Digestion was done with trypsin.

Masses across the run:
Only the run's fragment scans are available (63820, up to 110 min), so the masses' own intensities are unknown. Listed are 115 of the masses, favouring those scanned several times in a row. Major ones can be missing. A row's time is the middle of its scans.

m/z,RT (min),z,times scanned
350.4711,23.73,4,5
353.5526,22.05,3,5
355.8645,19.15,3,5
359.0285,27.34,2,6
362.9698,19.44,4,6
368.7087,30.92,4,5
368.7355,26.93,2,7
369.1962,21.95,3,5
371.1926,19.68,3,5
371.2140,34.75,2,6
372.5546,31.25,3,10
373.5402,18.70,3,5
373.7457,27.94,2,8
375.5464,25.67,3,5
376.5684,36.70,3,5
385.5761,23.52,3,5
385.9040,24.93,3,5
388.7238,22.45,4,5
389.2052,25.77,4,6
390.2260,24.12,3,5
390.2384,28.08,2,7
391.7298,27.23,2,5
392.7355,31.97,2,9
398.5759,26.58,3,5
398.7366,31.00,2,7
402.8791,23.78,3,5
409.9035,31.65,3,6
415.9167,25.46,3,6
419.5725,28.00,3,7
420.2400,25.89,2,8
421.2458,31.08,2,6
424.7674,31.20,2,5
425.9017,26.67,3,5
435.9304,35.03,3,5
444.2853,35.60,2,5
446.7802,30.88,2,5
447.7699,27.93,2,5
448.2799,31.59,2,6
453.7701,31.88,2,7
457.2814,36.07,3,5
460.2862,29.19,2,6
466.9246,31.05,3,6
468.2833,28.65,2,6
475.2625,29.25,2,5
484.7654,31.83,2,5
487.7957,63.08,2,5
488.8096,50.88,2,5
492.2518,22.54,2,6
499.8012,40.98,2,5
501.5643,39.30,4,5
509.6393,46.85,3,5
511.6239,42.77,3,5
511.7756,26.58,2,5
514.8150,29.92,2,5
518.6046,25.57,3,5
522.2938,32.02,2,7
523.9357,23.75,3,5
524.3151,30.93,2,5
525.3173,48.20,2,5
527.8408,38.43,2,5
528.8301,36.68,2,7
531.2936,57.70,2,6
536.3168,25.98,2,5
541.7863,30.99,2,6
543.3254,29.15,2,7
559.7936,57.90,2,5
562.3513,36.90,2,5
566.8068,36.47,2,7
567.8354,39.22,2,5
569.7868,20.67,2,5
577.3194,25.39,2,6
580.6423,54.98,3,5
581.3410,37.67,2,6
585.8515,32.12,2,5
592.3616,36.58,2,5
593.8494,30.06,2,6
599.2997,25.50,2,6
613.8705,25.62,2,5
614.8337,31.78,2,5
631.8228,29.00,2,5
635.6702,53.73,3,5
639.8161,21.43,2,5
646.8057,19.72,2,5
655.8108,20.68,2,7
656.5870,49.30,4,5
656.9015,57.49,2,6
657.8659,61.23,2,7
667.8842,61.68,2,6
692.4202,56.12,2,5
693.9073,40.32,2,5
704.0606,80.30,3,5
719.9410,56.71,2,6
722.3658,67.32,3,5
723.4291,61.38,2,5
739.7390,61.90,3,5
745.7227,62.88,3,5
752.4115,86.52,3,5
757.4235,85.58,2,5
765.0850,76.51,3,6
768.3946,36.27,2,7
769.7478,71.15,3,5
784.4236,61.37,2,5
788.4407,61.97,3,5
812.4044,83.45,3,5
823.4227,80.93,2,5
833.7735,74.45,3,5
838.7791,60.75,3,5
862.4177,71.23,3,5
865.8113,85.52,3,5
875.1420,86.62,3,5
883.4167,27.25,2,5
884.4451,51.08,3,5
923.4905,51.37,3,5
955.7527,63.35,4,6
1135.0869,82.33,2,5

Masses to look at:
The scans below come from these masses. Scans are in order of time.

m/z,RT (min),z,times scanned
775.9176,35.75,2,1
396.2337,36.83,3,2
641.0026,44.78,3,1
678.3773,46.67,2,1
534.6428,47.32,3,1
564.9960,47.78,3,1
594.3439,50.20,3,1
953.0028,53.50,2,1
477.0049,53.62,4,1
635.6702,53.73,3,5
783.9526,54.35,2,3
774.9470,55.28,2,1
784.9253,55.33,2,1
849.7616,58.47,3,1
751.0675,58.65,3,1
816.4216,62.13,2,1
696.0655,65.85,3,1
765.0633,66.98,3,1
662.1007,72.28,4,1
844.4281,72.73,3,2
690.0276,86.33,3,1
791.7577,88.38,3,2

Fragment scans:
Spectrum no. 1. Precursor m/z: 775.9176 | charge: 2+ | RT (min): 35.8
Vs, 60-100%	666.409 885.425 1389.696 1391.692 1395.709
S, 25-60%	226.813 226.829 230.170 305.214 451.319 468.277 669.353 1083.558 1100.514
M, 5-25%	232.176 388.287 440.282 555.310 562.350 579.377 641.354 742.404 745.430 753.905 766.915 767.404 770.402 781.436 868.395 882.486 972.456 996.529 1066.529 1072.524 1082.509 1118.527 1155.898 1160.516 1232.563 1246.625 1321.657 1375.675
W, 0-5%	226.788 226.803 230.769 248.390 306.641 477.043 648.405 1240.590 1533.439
Potential peptides:
* [+304.2071]-YSNTDSQK[+304.2071] (near certain, 99%)
Ions assigned: 451.319 (y1+), 579.377 (y2+), 666.409 (y3+), 781.436 (y4+), 882.486 (y5+), 996.529 (y6+), 1083.558 (y7+), 468.277 (b1+), 555.310 (b2+), 669.353 (b3+), 770.402 (b4+), 885.425 (b5+), 972.456 (b6+), 1100.514 (b7+), 562.350 (y2-NH3+), 648.405 (y3-H2O+), 1066.529 (y7-NH3+), 868.395 (b5-NH3+), 1082.509 (b7-H2O+), 440.282 (a1+), 641.354 (a3+), 742.404 (a4+), 1072.524 (a7+), 766.915 (p-H2O++), 767.404 (p-NH3++), 305.214 (cleaved tag)

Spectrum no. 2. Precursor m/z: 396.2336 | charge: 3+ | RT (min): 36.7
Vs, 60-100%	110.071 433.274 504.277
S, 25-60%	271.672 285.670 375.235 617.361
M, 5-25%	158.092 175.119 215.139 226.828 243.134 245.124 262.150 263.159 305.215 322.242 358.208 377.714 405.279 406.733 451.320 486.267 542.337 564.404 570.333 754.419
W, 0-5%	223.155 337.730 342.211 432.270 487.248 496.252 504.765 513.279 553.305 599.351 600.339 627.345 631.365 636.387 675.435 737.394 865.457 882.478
Potential peptides:
* [+304.2071]-QHLELSR (near certain, 99%)
Ions assigned: 175.119 (y1+), 262.150 (y2+), 375.235 (y3+), 504.277 (y4+), 617.361 (y5+), 754.419 (y6+), 377.714 (y6++), 433.274 (b1+), 570.333 (b2+), 285.670 (b2++), 342.211 (b3++), 406.733 (b4++), 158.092 (y1-NH3+), 245.124 (y2-NH3+), 358.208 (y3-NH3+), 486.267 (y4-H2O+), 487.248 (y4-NH3+), 599.351 (y5-H2O+), 600.339 (y5-NH3+), 737.394 (y6-NH3+), 553.305 (b2-NH3+), 405.279 (a1+), 542.337 (a2+), 215.139 (internal-LE-CO), 243.134 (internal-LE), 110.071 (imm H), 305.215 (cleaved tag)

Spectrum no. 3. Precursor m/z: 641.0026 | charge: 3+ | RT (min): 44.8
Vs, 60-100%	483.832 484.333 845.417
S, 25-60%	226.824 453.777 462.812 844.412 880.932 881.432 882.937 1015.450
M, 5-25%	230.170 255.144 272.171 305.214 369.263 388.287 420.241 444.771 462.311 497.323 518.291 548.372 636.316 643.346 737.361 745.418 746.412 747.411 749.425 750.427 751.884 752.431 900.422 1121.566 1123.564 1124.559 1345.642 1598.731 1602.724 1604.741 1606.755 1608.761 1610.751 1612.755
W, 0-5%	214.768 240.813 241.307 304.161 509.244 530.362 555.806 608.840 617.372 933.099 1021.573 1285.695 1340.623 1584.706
Potential peptides:
* [+304.2071]-DSETYDW[+15.9949]K[+304.2071]PR (likely, 75%)
Ions assigned: 272.171 (y2+), 453.777 (y4++), 1021.573 (y5+), 1285.695 (y7+), 643.346 (y7++), 420.241 (b1+), 636.316 (b3+), 737.361 (b4+), 900.422 (b5+), 1015.450 (b6+), 255.144 (y2-NH3+), 305.214 (cleaved tag)

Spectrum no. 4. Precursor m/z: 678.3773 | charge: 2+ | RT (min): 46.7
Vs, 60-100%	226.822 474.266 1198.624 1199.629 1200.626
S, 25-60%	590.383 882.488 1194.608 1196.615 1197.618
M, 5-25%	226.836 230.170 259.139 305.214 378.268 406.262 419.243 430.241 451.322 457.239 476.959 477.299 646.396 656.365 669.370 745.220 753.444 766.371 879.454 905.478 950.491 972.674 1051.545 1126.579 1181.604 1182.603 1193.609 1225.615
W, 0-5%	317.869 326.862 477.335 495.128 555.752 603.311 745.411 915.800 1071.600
Potential peptides:
* [+304.2071]-TAIYEPTTR (near certain, 99%)
Ions assigned: 474.266 (y4+), 603.311 (y5+), 766.371 (y6+), 879.454 (y7+), 950.491 (y8+), 406.262 (b1+), 477.299 (b2+), 590.383 (b3+), 753.444 (b4+), 882.488 (b5+), 259.139 (y2-NH3+), 457.239 (y4-NH3+), 378.268 (a1+), 669.370 (p-H2O++), 305.214 (cleaved tag)

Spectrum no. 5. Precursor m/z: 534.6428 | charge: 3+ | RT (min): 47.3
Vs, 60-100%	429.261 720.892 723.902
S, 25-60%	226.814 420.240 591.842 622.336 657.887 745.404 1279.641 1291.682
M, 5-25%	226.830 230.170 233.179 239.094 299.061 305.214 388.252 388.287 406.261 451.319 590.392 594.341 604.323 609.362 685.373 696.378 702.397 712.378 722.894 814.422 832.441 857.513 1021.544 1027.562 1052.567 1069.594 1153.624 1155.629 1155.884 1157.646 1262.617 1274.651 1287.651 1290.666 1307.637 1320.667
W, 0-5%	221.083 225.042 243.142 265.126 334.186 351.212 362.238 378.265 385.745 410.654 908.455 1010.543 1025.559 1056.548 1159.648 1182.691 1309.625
Potential peptides:
* [+304.2071]-DLPDSYK[+304.2071]R (very likely, 95%)
Ions assigned: 385.745 (y3++), 857.513 (y4+), 429.261 (y4++), 1069.594 (y6+), 591.842 (y7++), 420.240 (b1+), 745.404 (b4+), 832.441 (b5+), 590.392 (y2-NH3+), 1052.567 (y6-NH3+), 814.422 (b5-H2O+), 305.214 (cleaved tag)

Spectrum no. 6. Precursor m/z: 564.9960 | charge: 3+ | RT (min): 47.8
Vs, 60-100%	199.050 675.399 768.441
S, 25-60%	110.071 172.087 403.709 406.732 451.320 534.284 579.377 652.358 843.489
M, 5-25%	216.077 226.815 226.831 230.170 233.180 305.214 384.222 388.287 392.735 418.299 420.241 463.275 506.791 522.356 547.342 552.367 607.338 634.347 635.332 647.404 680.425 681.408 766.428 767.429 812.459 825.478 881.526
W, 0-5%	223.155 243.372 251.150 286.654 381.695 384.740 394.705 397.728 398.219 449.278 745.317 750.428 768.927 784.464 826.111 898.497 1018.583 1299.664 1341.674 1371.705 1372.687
Potential peptides:
* [+304.2071]-IEQHLSETK[+304.2071] (likely, 65%)
* [+304.2071]-IEQHISETK[+304.2071] (long shot, 35%)
These differ only by I and L, which have the same mass.
Ions assigned (best match): 451.320 (y1+), 552.367 (y2+), 681.408 (y3+), 768.441 (y4+), 881.526 (y5+), 1018.583 (y6+), 418.299 (b1+), 547.342 (b2+), 675.399 (b3+), 812.459 (b4+), 406.732 (b4++), 463.275 (b5++), 506.791 (b6++), 750.428 (y4-H2O+), 397.728 (b4-H2O++), 398.219 (b4-NH3++), 647.404 (a3+), 784.464 (a4+), 223.155 (internal-HL-CO), 251.150 (internal-HL), 110.071 (imm H), 305.214 (cleaved tag)

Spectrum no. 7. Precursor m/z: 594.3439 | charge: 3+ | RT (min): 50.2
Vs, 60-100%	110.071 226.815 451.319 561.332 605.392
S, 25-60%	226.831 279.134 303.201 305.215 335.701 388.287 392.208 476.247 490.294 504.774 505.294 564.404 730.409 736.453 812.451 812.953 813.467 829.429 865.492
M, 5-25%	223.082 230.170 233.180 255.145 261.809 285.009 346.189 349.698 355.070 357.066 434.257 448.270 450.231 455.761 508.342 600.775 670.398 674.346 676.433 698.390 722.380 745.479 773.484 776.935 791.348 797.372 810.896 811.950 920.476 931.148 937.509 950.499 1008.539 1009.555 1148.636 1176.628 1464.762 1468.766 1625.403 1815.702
Potential peptides:
* [+304.2071]-DRDFVAPAPGK[+304.2071] (near certain, 99%)
Ions assigned: 451.319 (y1+), 508.342 (y2+), 605.392 (y3+), 303.201 (y3++), 676.433 (y4+), 773.484 (y5+), 346.189 (b3++), 937.509 (b5+), 1008.539 (b6+), 504.774 (b6++), 1176.628 (b8+), 674.346 (b3-NH3+), 920.476 (b5-NH3+), 1148.636 (a8+), 305.215 (cleaved tag)

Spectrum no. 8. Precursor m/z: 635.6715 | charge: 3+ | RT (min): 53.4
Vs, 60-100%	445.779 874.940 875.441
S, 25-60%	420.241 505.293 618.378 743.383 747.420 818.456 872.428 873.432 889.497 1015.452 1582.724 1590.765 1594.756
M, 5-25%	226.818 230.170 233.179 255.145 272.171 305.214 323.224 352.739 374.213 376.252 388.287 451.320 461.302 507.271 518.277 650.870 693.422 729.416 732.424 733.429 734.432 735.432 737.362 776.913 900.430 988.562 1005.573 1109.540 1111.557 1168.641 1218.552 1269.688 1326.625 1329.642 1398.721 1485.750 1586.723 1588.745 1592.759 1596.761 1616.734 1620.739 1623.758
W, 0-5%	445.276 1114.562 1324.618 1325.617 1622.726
Potential peptides:
* [+304.2071]-DSETYDWK[+304.2071]PR (near certain, 99%)
Ions assigned: 272.171 (y2+), 352.739 (y3++), 445.779 (y4++), 1005.573 (y5+), 1168.641 (y6+), 1269.688 (y7+), 1398.721 (y8+), 1485.750 (y9+), 743.383 (y9++), 420.241 (b1+), 507.271 (b2+), 737.362 (b4+), 900.430 (b5+), 1015.452 (b6+), 255.145 (y2-NH3+), 988.562 (y5-NH3+), 872.428 (a5+), 305.214 (cleaved tag), 873.432 (a5+ isotope)

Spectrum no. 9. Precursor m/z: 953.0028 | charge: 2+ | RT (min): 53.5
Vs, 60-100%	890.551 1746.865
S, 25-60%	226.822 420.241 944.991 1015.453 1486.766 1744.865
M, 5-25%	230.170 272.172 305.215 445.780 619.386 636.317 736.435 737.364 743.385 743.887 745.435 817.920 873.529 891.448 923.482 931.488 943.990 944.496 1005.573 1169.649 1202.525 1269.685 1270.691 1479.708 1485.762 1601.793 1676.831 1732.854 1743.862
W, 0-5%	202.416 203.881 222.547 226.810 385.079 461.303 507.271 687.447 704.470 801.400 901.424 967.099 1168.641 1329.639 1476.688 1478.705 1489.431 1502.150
Same neutral mass as scan 8, in a different charge state and at about the same time. Recurring here: that scan's b4+, b6+, y2+, y5+, y6+, y7+, y9+ and y9++.
Potential peptides:
* [+304.2071]-DSETYDWK[+304.2071]PR (near certain, 99%)
Ions assigned: 272.172 (y2+), 704.470 (y3+), 890.551 (y4+), 1005.573 (y5+), 1168.641 (y6+), 1269.685 (y7+), 1485.762 (y9+), 743.385 (y9++), 420.241 (b1+), 507.271 (b2+), 636.317 (b3+), 737.364 (b4+), 1015.453 (b6+), 687.447 (y3-NH3+), 873.529 (y4-NH3+), 943.990 (p-H2O++), 944.496 (p-NH3++), 305.215 (cleaved tag), 944.991 (p-NH3++ isotope), 1169.649 (y6+ isotope), 1270.691 (y7+ isotope)

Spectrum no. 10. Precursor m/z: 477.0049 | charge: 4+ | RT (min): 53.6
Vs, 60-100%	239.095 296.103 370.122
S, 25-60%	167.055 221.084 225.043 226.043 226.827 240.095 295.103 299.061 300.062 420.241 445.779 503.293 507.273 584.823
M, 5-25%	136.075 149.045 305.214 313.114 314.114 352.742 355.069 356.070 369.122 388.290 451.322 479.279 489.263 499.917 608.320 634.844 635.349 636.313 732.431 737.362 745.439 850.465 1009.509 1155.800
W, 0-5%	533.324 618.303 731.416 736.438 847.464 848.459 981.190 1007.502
The same neutral mass as scan 9, at another charge and at about the same time. Recurring here: scan 9's b1+, b2+, b3+ and b4+.
Potential peptides:
* [+304.2071]-DSETYDWK[+304.2071]PR (near certain, 99%)
Ions assigned: 352.742 (y3++), 445.779 (y4++), 503.293 (y5++), 584.823 (y6++), 635.349 (y7++), 420.241 (b1+), 507.273 (b2+), 636.313 (b3+), 737.362 (b4+), 489.263 (b2-H2O+), 618.303 (b3-H2O+), 479.279 (a2+), 608.320 (a3+), 136.075 (imm Y), 305.214 (cleaved tag)

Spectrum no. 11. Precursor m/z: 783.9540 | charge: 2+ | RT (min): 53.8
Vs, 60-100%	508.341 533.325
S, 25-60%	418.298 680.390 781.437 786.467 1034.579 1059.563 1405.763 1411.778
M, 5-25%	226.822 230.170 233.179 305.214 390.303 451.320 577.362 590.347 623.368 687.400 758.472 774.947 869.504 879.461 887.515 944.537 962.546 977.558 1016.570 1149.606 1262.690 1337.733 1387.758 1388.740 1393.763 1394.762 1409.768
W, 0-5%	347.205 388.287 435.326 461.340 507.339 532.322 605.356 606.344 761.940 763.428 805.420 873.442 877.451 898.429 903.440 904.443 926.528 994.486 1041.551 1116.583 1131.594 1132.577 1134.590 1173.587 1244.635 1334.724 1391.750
Potential peptides:
* [+304.2071]-LDGPVTGN[+0.9840]GK[+304.2071] (near certain, 99%)
Ions assigned: 451.320 (y1+), 508.341 (y2+), 623.368 (y3+), 680.390 (y4+), 781.437 (y5+), 977.558 (y7+), 1034.579 (y8+), 1149.606 (y9+), 418.298 (b1+), 533.325 (b2+), 590.347 (b3+), 687.400 (b4+), 786.467 (b5+), 887.515 (b6+), 944.537 (b7+), 1059.563 (b8+), 1116.583 (b9+), 605.356 (y3-H2O+), 606.344 (y3-NH3+), 763.428 (y5-H2O+), 1016.570 (y8-H2O+), 1131.594 (y9-H2O+), 1132.577 (y9-NH3+), 869.504 (b6-H2O+), 926.528 (b7-H2O+), 1041.551 (b8-H2O+), 390.303 (a1+), 758.472 (a5+), 774.947 (p-H2O++), 305.214 (cleaved tag)

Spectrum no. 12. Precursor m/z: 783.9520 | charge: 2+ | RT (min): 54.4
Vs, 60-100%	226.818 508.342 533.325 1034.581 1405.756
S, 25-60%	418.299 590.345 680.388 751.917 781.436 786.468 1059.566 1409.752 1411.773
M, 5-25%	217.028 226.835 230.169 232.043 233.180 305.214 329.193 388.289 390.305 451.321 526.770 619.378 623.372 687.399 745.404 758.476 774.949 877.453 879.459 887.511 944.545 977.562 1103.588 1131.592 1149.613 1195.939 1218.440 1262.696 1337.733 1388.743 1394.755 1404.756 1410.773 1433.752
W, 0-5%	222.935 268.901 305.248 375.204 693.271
Same precursor as scan 11. Shared peaks include scan 11's y1+, y2+, y3+, y4+, y5+, y7+, y8+ and y9+.
Potential peptides:
* [+304.2071]-LDGPVTGN[+0.9840]GK[+304.2071] (near certain, 99%)
Ions assigned: 451.321 (y1+), 508.342 (y2+), 623.372 (y3+), 680.388 (y4+), 781.436 (y5+), 977.562 (y7+), 1034.581 (y8+), 1149.613 (y9+), 418.299 (b1+), 533.325 (b2+), 590.345 (b3+), 687.399 (b4+), 786.468 (b5+), 887.511 (b6+), 944.545 (b7+), 1059.566 (b8+), 1131.592 (y9-H2O+), 390.305 (a1+), 758.476 (a5+), 774.949 (p-H2O++), 305.214 (cleaved tag)

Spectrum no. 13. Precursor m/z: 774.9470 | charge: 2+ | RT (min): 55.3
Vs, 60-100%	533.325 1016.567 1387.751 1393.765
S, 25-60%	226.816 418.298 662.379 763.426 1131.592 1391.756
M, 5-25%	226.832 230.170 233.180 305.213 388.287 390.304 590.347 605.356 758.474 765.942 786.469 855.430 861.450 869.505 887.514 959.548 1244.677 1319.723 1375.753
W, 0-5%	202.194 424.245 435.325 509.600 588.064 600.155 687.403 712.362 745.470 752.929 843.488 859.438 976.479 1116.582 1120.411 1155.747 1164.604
Relative to scan 12, the neutral mass is about 18.01 Da lighter. Shared peaks include that scan's b1+, b2+, b3+, b4+, b5+ and b6+. Moved by the same mass: scan 12's y3+ to 605.356, y4+ to 662.379, y5+ to 763.426, y7+ to 959.548, y8+ to 1016.567.
Potential peptides:
* [+304.2071]-LDGPVTGN[-17.0265]GK[+304.2071] (likely, 70%)
Ions assigned: 605.356 (y3+), 662.379 (y4+), 763.426 (y5+), 959.548 (y7+), 1016.567 (y8+), 1131.592 (y9+), 418.298 (b1+), 533.325 (b2+), 590.347 (b3+), 687.403 (b4+), 786.469 (b5+), 887.514 (b6+), 869.505 (b6-H2O+), 390.304 (a1+), 758.474 (a5+), 765.942 (p-H2O++), 305.213 (cleaved tag)

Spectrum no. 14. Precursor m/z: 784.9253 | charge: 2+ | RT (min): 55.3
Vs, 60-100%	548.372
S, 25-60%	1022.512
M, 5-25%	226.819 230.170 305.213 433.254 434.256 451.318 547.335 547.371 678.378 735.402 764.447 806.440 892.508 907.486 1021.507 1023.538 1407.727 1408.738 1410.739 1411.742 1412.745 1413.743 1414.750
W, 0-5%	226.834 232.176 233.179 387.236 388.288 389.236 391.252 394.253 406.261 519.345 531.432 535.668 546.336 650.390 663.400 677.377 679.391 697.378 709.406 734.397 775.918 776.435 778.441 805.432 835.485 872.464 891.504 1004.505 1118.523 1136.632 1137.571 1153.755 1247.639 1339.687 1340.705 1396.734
Potential peptides: no reliable match

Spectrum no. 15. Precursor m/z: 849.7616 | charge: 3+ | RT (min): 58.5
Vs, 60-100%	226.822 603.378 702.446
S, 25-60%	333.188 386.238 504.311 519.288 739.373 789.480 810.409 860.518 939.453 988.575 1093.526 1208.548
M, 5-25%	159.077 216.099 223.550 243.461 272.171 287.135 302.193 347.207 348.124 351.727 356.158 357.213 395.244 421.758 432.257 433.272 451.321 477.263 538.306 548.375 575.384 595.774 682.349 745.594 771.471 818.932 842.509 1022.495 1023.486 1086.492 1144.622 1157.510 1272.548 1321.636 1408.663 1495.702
Potential peptides:
* [+304.2071]-QAVVSAQSSLDAM[+15.9949]EAGYSVGTR (near certain, 99%)
Ions assigned: 333.188 (y3+), 432.257 (y4+), 519.288 (y5+), 682.349 (y6+), 739.373 (y7+), 810.409 (y8+), 939.453 (y9+), 1086.492 (y10+), 1272.548 (y12+), 1022.495 (y20++), 433.272 (b1+), 504.311 (b2+), 603.378 (b3+), 702.446 (b4+), 789.480 (b5+), 860.518 (b6+), 988.575 (b7+), 1093.526 (y11-CH4SO+), 1208.548 (y12-CH4SO+), 1321.636 (y13-CH4SO+), 1408.663 (y14-CH4SO+), 1495.702 (y15-CH4SO+), 771.471 (b5-H2O+), 842.509 (b6-H2O+), 1144.622 (b9-H2O+), 575.384 (a3+), 159.077 (internal-SA), 216.099 (internal-QS), 287.135 (internal-SAQ), 348.124 (internal-AM[+15.9949]E), 357.213 (internal-AVVS)

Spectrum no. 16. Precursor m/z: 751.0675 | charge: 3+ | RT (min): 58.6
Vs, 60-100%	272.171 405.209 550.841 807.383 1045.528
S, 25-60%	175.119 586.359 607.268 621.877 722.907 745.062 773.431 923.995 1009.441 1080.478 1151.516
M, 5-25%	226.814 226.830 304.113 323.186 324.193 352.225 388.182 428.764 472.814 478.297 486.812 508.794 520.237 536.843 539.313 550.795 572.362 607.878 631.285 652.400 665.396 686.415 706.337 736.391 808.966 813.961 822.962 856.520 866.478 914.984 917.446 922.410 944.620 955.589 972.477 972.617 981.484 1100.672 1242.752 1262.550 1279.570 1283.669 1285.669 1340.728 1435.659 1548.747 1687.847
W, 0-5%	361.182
Potential peptides:
* [+304.2071]-LRELGVQAASDTVSDTER (near certain, 99%)
Ions assigned: 175.119 (y1+), 405.209 (y3+), 520.237 (y4+), 607.268 (y5+), 706.337 (y6+), 807.383 (y7+), 922.410 (y8+), 1009.441 (y9+), 1080.478 (y10+), 1151.516 (y11+), 1279.570 (y12+), 1435.659 (y14+), 1548.747 (y15+), 917.446 (y17++), 352.225 (b3++), 972.617 (b6+), 486.812 (b6++), 1100.672 (b7+), 550.841 (b7++), 586.359 (b8++), 1242.752 (b9+), 621.877 (b9++), 665.396 (b10++), 722.907 (b11++), 773.431 (b12++), 822.962 (b13++), 866.478 (b14++), 923.995 (b15++), 388.182 (y3-NH3+), 1262.550 (y12-NH3+), 631.285 (y12-H2O++), 686.415 (b3-NH3+), 856.520 (b5-NH3+), 428.764 (b5-NH3++), 955.589 (b6-NH3+), 478.297 (b6-NH3++), 813.961 (b13-H2O++), 914.984 (b15-H2O++), 944.620 (a6+), 745.062 (p-H2O+++), 304.113 (internal-SDT)

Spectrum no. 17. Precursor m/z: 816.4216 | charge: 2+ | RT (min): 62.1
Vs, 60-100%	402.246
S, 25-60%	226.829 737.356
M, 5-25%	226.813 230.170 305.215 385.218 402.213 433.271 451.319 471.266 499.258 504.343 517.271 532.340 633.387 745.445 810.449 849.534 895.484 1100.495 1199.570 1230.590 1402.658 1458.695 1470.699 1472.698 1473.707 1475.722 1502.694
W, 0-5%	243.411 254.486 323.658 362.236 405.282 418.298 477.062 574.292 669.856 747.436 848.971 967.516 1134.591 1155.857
Potential peptides:
* [+304.2071]-GAVTFDYGN[+0.9840]NLR (near certain, 99%)
Ions assigned: 402.246 (y3+), 517.271 (y4+), 574.292 (y5+), 737.356 (y6+), 1100.495 (y9+), 1199.570 (y10+), 362.236 (b1+), 433.271 (b2+), 532.340 (b3+), 633.387 (b4+), 895.484 (b6+), 1230.590 (b9+), 385.218 (y3-NH3+), 499.258 (y4-H2O+), 405.282 (a2+), 504.343 (a3+), 305.215 (cleaved tag)

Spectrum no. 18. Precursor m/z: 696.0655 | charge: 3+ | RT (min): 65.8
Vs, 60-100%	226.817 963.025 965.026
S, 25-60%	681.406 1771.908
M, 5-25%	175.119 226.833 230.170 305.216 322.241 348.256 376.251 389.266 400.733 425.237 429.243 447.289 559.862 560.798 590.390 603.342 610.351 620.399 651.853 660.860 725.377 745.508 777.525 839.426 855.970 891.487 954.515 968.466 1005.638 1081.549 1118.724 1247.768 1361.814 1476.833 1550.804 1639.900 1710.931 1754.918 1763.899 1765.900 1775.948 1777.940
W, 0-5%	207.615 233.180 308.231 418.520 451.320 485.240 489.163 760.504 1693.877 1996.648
Potential peptides:
* [+304.2071]-AAYDNELVEAVK[+304.2071]R (near certain, 99%)
Ions assigned: 175.119 (y1+), 777.525 (y4+), 389.266 (y4++), 1005.638 (y6+), 1118.724 (y7+), 559.862 (y7++), 1247.768 (y8+), 1361.814 (y9+), 681.406 (y9++), 1476.833 (y10+), 1639.900 (y11+), 1710.931 (y12+), 855.970 (y12++), 376.251 (b1+), 447.289 (b2+), 610.351 (b3+), 725.377 (b4+), 839.426 (b5+), 968.466 (b6+), 1081.549 (b7+), 590.390 (y2-NH3+), 760.504 (y4-NH3+), 348.256 (a1+), 305.216 (cleaved tag)

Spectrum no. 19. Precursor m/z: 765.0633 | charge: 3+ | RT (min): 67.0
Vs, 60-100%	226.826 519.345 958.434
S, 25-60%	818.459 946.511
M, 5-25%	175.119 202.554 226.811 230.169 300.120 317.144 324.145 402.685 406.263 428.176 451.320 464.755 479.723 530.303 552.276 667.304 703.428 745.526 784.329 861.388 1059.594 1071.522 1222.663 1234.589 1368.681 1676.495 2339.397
Potential peptides:
* [+304.2071]-TIPSDQLYLPGHDYVDR (near certain, 99%)
Ions assigned: 175.119 (y1+), 552.276 (y4+), 667.304 (y5+), 402.685 (y6++), 861.388 (y7+), 958.434 (y8+), 479.723 (y8++), 1071.522 (y9+), 1234.589 (y10+), 406.263 (b1+), 519.345 (b2+), 703.428 (b4+), 818.459 (b5+), 946.511 (b6+), 1059.594 (b7+), 1222.663 (b8+), 300.120 (internal-PSD), 428.176 (internal-PSDQ)

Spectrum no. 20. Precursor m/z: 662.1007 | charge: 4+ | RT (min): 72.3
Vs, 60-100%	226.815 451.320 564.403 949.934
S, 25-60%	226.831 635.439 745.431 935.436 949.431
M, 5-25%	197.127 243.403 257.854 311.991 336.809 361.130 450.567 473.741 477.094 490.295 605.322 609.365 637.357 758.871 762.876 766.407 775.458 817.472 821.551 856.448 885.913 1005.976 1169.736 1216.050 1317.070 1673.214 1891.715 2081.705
Potential peptides:
* [+304.2071]-QGFENSGDLRDMNELALK[+304.2071] (very likely, 90%)
Ions assigned: 451.320 (y1+), 564.403 (y2+), 635.439 (y3+), 490.295 (b2+), 637.357 (b3+), 766.407 (b4+), 949.431 (b14++), 1005.976 (b15++), 745.431 (y10-NH3++), 609.365 (a3+), 949.934 (b14++ isotope)

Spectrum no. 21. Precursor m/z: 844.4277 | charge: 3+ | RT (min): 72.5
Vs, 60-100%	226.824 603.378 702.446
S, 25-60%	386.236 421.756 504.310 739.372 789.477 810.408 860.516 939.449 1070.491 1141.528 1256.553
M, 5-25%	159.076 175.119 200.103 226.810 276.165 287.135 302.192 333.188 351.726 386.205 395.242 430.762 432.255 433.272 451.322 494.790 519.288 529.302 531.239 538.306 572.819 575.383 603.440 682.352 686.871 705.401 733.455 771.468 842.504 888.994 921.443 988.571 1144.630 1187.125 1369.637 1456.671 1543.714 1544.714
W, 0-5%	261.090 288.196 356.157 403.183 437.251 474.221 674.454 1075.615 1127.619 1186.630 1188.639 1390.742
Relative to scan 15, the neutral mass is about 16.00 Da lighter. Recurring here: that scan's b7+, y3+, y4+, y5+, y6+, y7+, y8+ and y9+. Moved by the same mass: that scan's y10+ to 1070.491, y12+ to 1256.553.
Potential peptides:
* [+304.2071]-QAVVSAQSSLDAMEAGYSVGTR (near certain, 99%)
Ions assigned: 175.119 (y1+), 276.165 (y2+), 333.188 (y3+), 432.255 (y4+), 519.288 (y5+), 682.352 (y6+), 739.372 (y7+), 810.408 (y8+), 939.449 (y9+), 1070.491 (y10+), 1141.528 (y11+), 1256.553 (y12+), 1369.637 (y13+), 1456.671 (y14+), 1543.714 (y15+), 433.272 (b1+), 504.310 (b2+), 603.378 (b3+), 702.446 (b4+), 789.477 (b5+), 860.516 (b6+), 988.571 (b7+), 1390.742 (b11+), 921.443 (y9-H2O+), 771.468 (b5-H2O+), 842.504 (b6-H2O+), 1144.630 (b9-H2O+), 575.383 (a3+), 674.454 (a4+), 159.076 (internal-SA), 200.103 (internal-AQ), 261.090 (internal-ME), 287.135 (internal-SAQ), 386.205 (internal-VSAQ), 403.183 (internal-SSLD), 1544.714 (y15+ isotope)

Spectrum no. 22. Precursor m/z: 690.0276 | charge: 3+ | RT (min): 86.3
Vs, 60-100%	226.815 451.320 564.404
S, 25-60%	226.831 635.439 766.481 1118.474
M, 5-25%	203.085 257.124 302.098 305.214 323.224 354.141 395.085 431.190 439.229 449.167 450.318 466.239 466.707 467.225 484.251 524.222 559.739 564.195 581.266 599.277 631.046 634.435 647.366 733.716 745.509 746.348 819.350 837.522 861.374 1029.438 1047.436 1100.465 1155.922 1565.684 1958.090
Potential peptides:
* QQNIDFDADALAMALK[+304.2071] (near certain, 99%)
Ions assigned: 451.320 (y1+), 564.404 (y2+), 635.439 (y3+), 766.481 (y4+), 837.522 (y5+), 257.124 (b2+), 484.251 (b4+), 599.277 (b5+), 746.348 (b6+), 861.374 (b7+), 1047.436 (b9+), 1118.474 (b10+), 354.141 (b3-NH3+), 466.239 (b4-H2O+), 467.225 (b4-NH3+), 581.266 (b5-H2O+), 1100.465 (b10-H2O+), 203.085 (internal-AM), 302.098 (internal-DAD), 449.167 (internal-DFDA), 305.214 (cleaved tag)

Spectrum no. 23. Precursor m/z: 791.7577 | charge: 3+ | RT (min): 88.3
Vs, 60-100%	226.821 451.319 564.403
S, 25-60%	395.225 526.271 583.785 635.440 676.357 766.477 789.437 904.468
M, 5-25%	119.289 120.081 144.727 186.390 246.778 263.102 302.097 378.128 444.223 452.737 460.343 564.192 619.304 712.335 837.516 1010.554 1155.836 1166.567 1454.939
Relative to scan 22, the neutral mass is about 305.19 Da heavier. Shared peaks include that scan's y1+, y2+, y3+, y4+ and y5+. Shifted by that mass: scan 22's b4+ to 789.437, b5+ to 904.468, b7+ to 1166.567.
Potential peptides:
* [+304.2071]-QQN[+0.9840]IDFDADALAMALK[+304.2071] (toss-up, 55%)
* [+304.2071]-QQ[+0.9840]NIDFDADALAMALK[+304.2071] (long shot, 25%)
* [+304.2071]-Q[+0.9840]QNIDFDADALAMALK[+304.2071] (long shot, 15%)
Positional isomers that this scan does not fully resolve.
Ions assigned (best match): 451.319 (y1+), 564.403 (y2+), 635.440 (y3+), 766.477 (y4+), 837.516 (y5+), 676.357 (b3+), 789.437 (b4+), 904.468 (b5+), 1166.567 (b7+), 263.102 (internal-DF), 302.097 (internal-DAD), 378.128 (internal-DFD), 120.081 (imm F)

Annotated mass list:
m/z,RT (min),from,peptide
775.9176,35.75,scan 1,[+304.2071]-YSNTDSQK[+304.2071]
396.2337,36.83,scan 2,[+304.2071]-QHLELSR
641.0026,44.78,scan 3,[+304.2071]-DSETYDW[+15.9949]K[+304.2071]PR (uncertain)
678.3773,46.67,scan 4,[+304.2071]-TAIYEPTTR
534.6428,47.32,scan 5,[+304.2071]-DLPDSYK[+304.2071]R
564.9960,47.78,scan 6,[+304.2071]-IEQHLSETK[+304.2071] (I or L uncertain)
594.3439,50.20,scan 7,[+304.2071]-DRDFVAPAPGK[+304.2071]
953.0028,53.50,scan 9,[+304.2071]-DSETYDWK[+304.2071]PR
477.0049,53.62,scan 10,[+304.2071]-DSETYDWK[+304.2071]PR
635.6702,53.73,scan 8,[+304.2071]-DSETYDWK[+304.2071]PR
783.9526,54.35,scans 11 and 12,[+304.2071]-LDGPVTGN[+0.9840]GK[+304.2071]
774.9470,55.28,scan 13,[+304.2071]-LDGPVTGN[-17.0265]GK[+304.2071] (uncertain)
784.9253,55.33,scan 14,unknown
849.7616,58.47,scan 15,[+304.2071]-QAVVSAQSSLDAM[+15.9949]EAGYSVGTR
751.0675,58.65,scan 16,[+304.2071]-LRELGVQAASDTVSDTER
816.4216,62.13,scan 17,[+304.2071]-GAVTFDYGN[+0.9840]NLR
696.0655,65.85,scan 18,[+304.2071]-AAYDNELVEAVK[+304.2071]R
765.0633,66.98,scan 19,[+304.2071]-TIPSDQLYLPGHDYVDR
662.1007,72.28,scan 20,[+304.2071]-QGFENSGDLRDMNELALK[+304.2071]
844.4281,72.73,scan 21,[+304.2071]-QAVVSAQSSLDAMEAGYSVGTR
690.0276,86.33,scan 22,QQNIDFDADALAMALK[+304.2071]
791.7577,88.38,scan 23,[+304.2071]-QQN[+0.9840]IDFDADALAMALK[+304.2071] (site uncertain)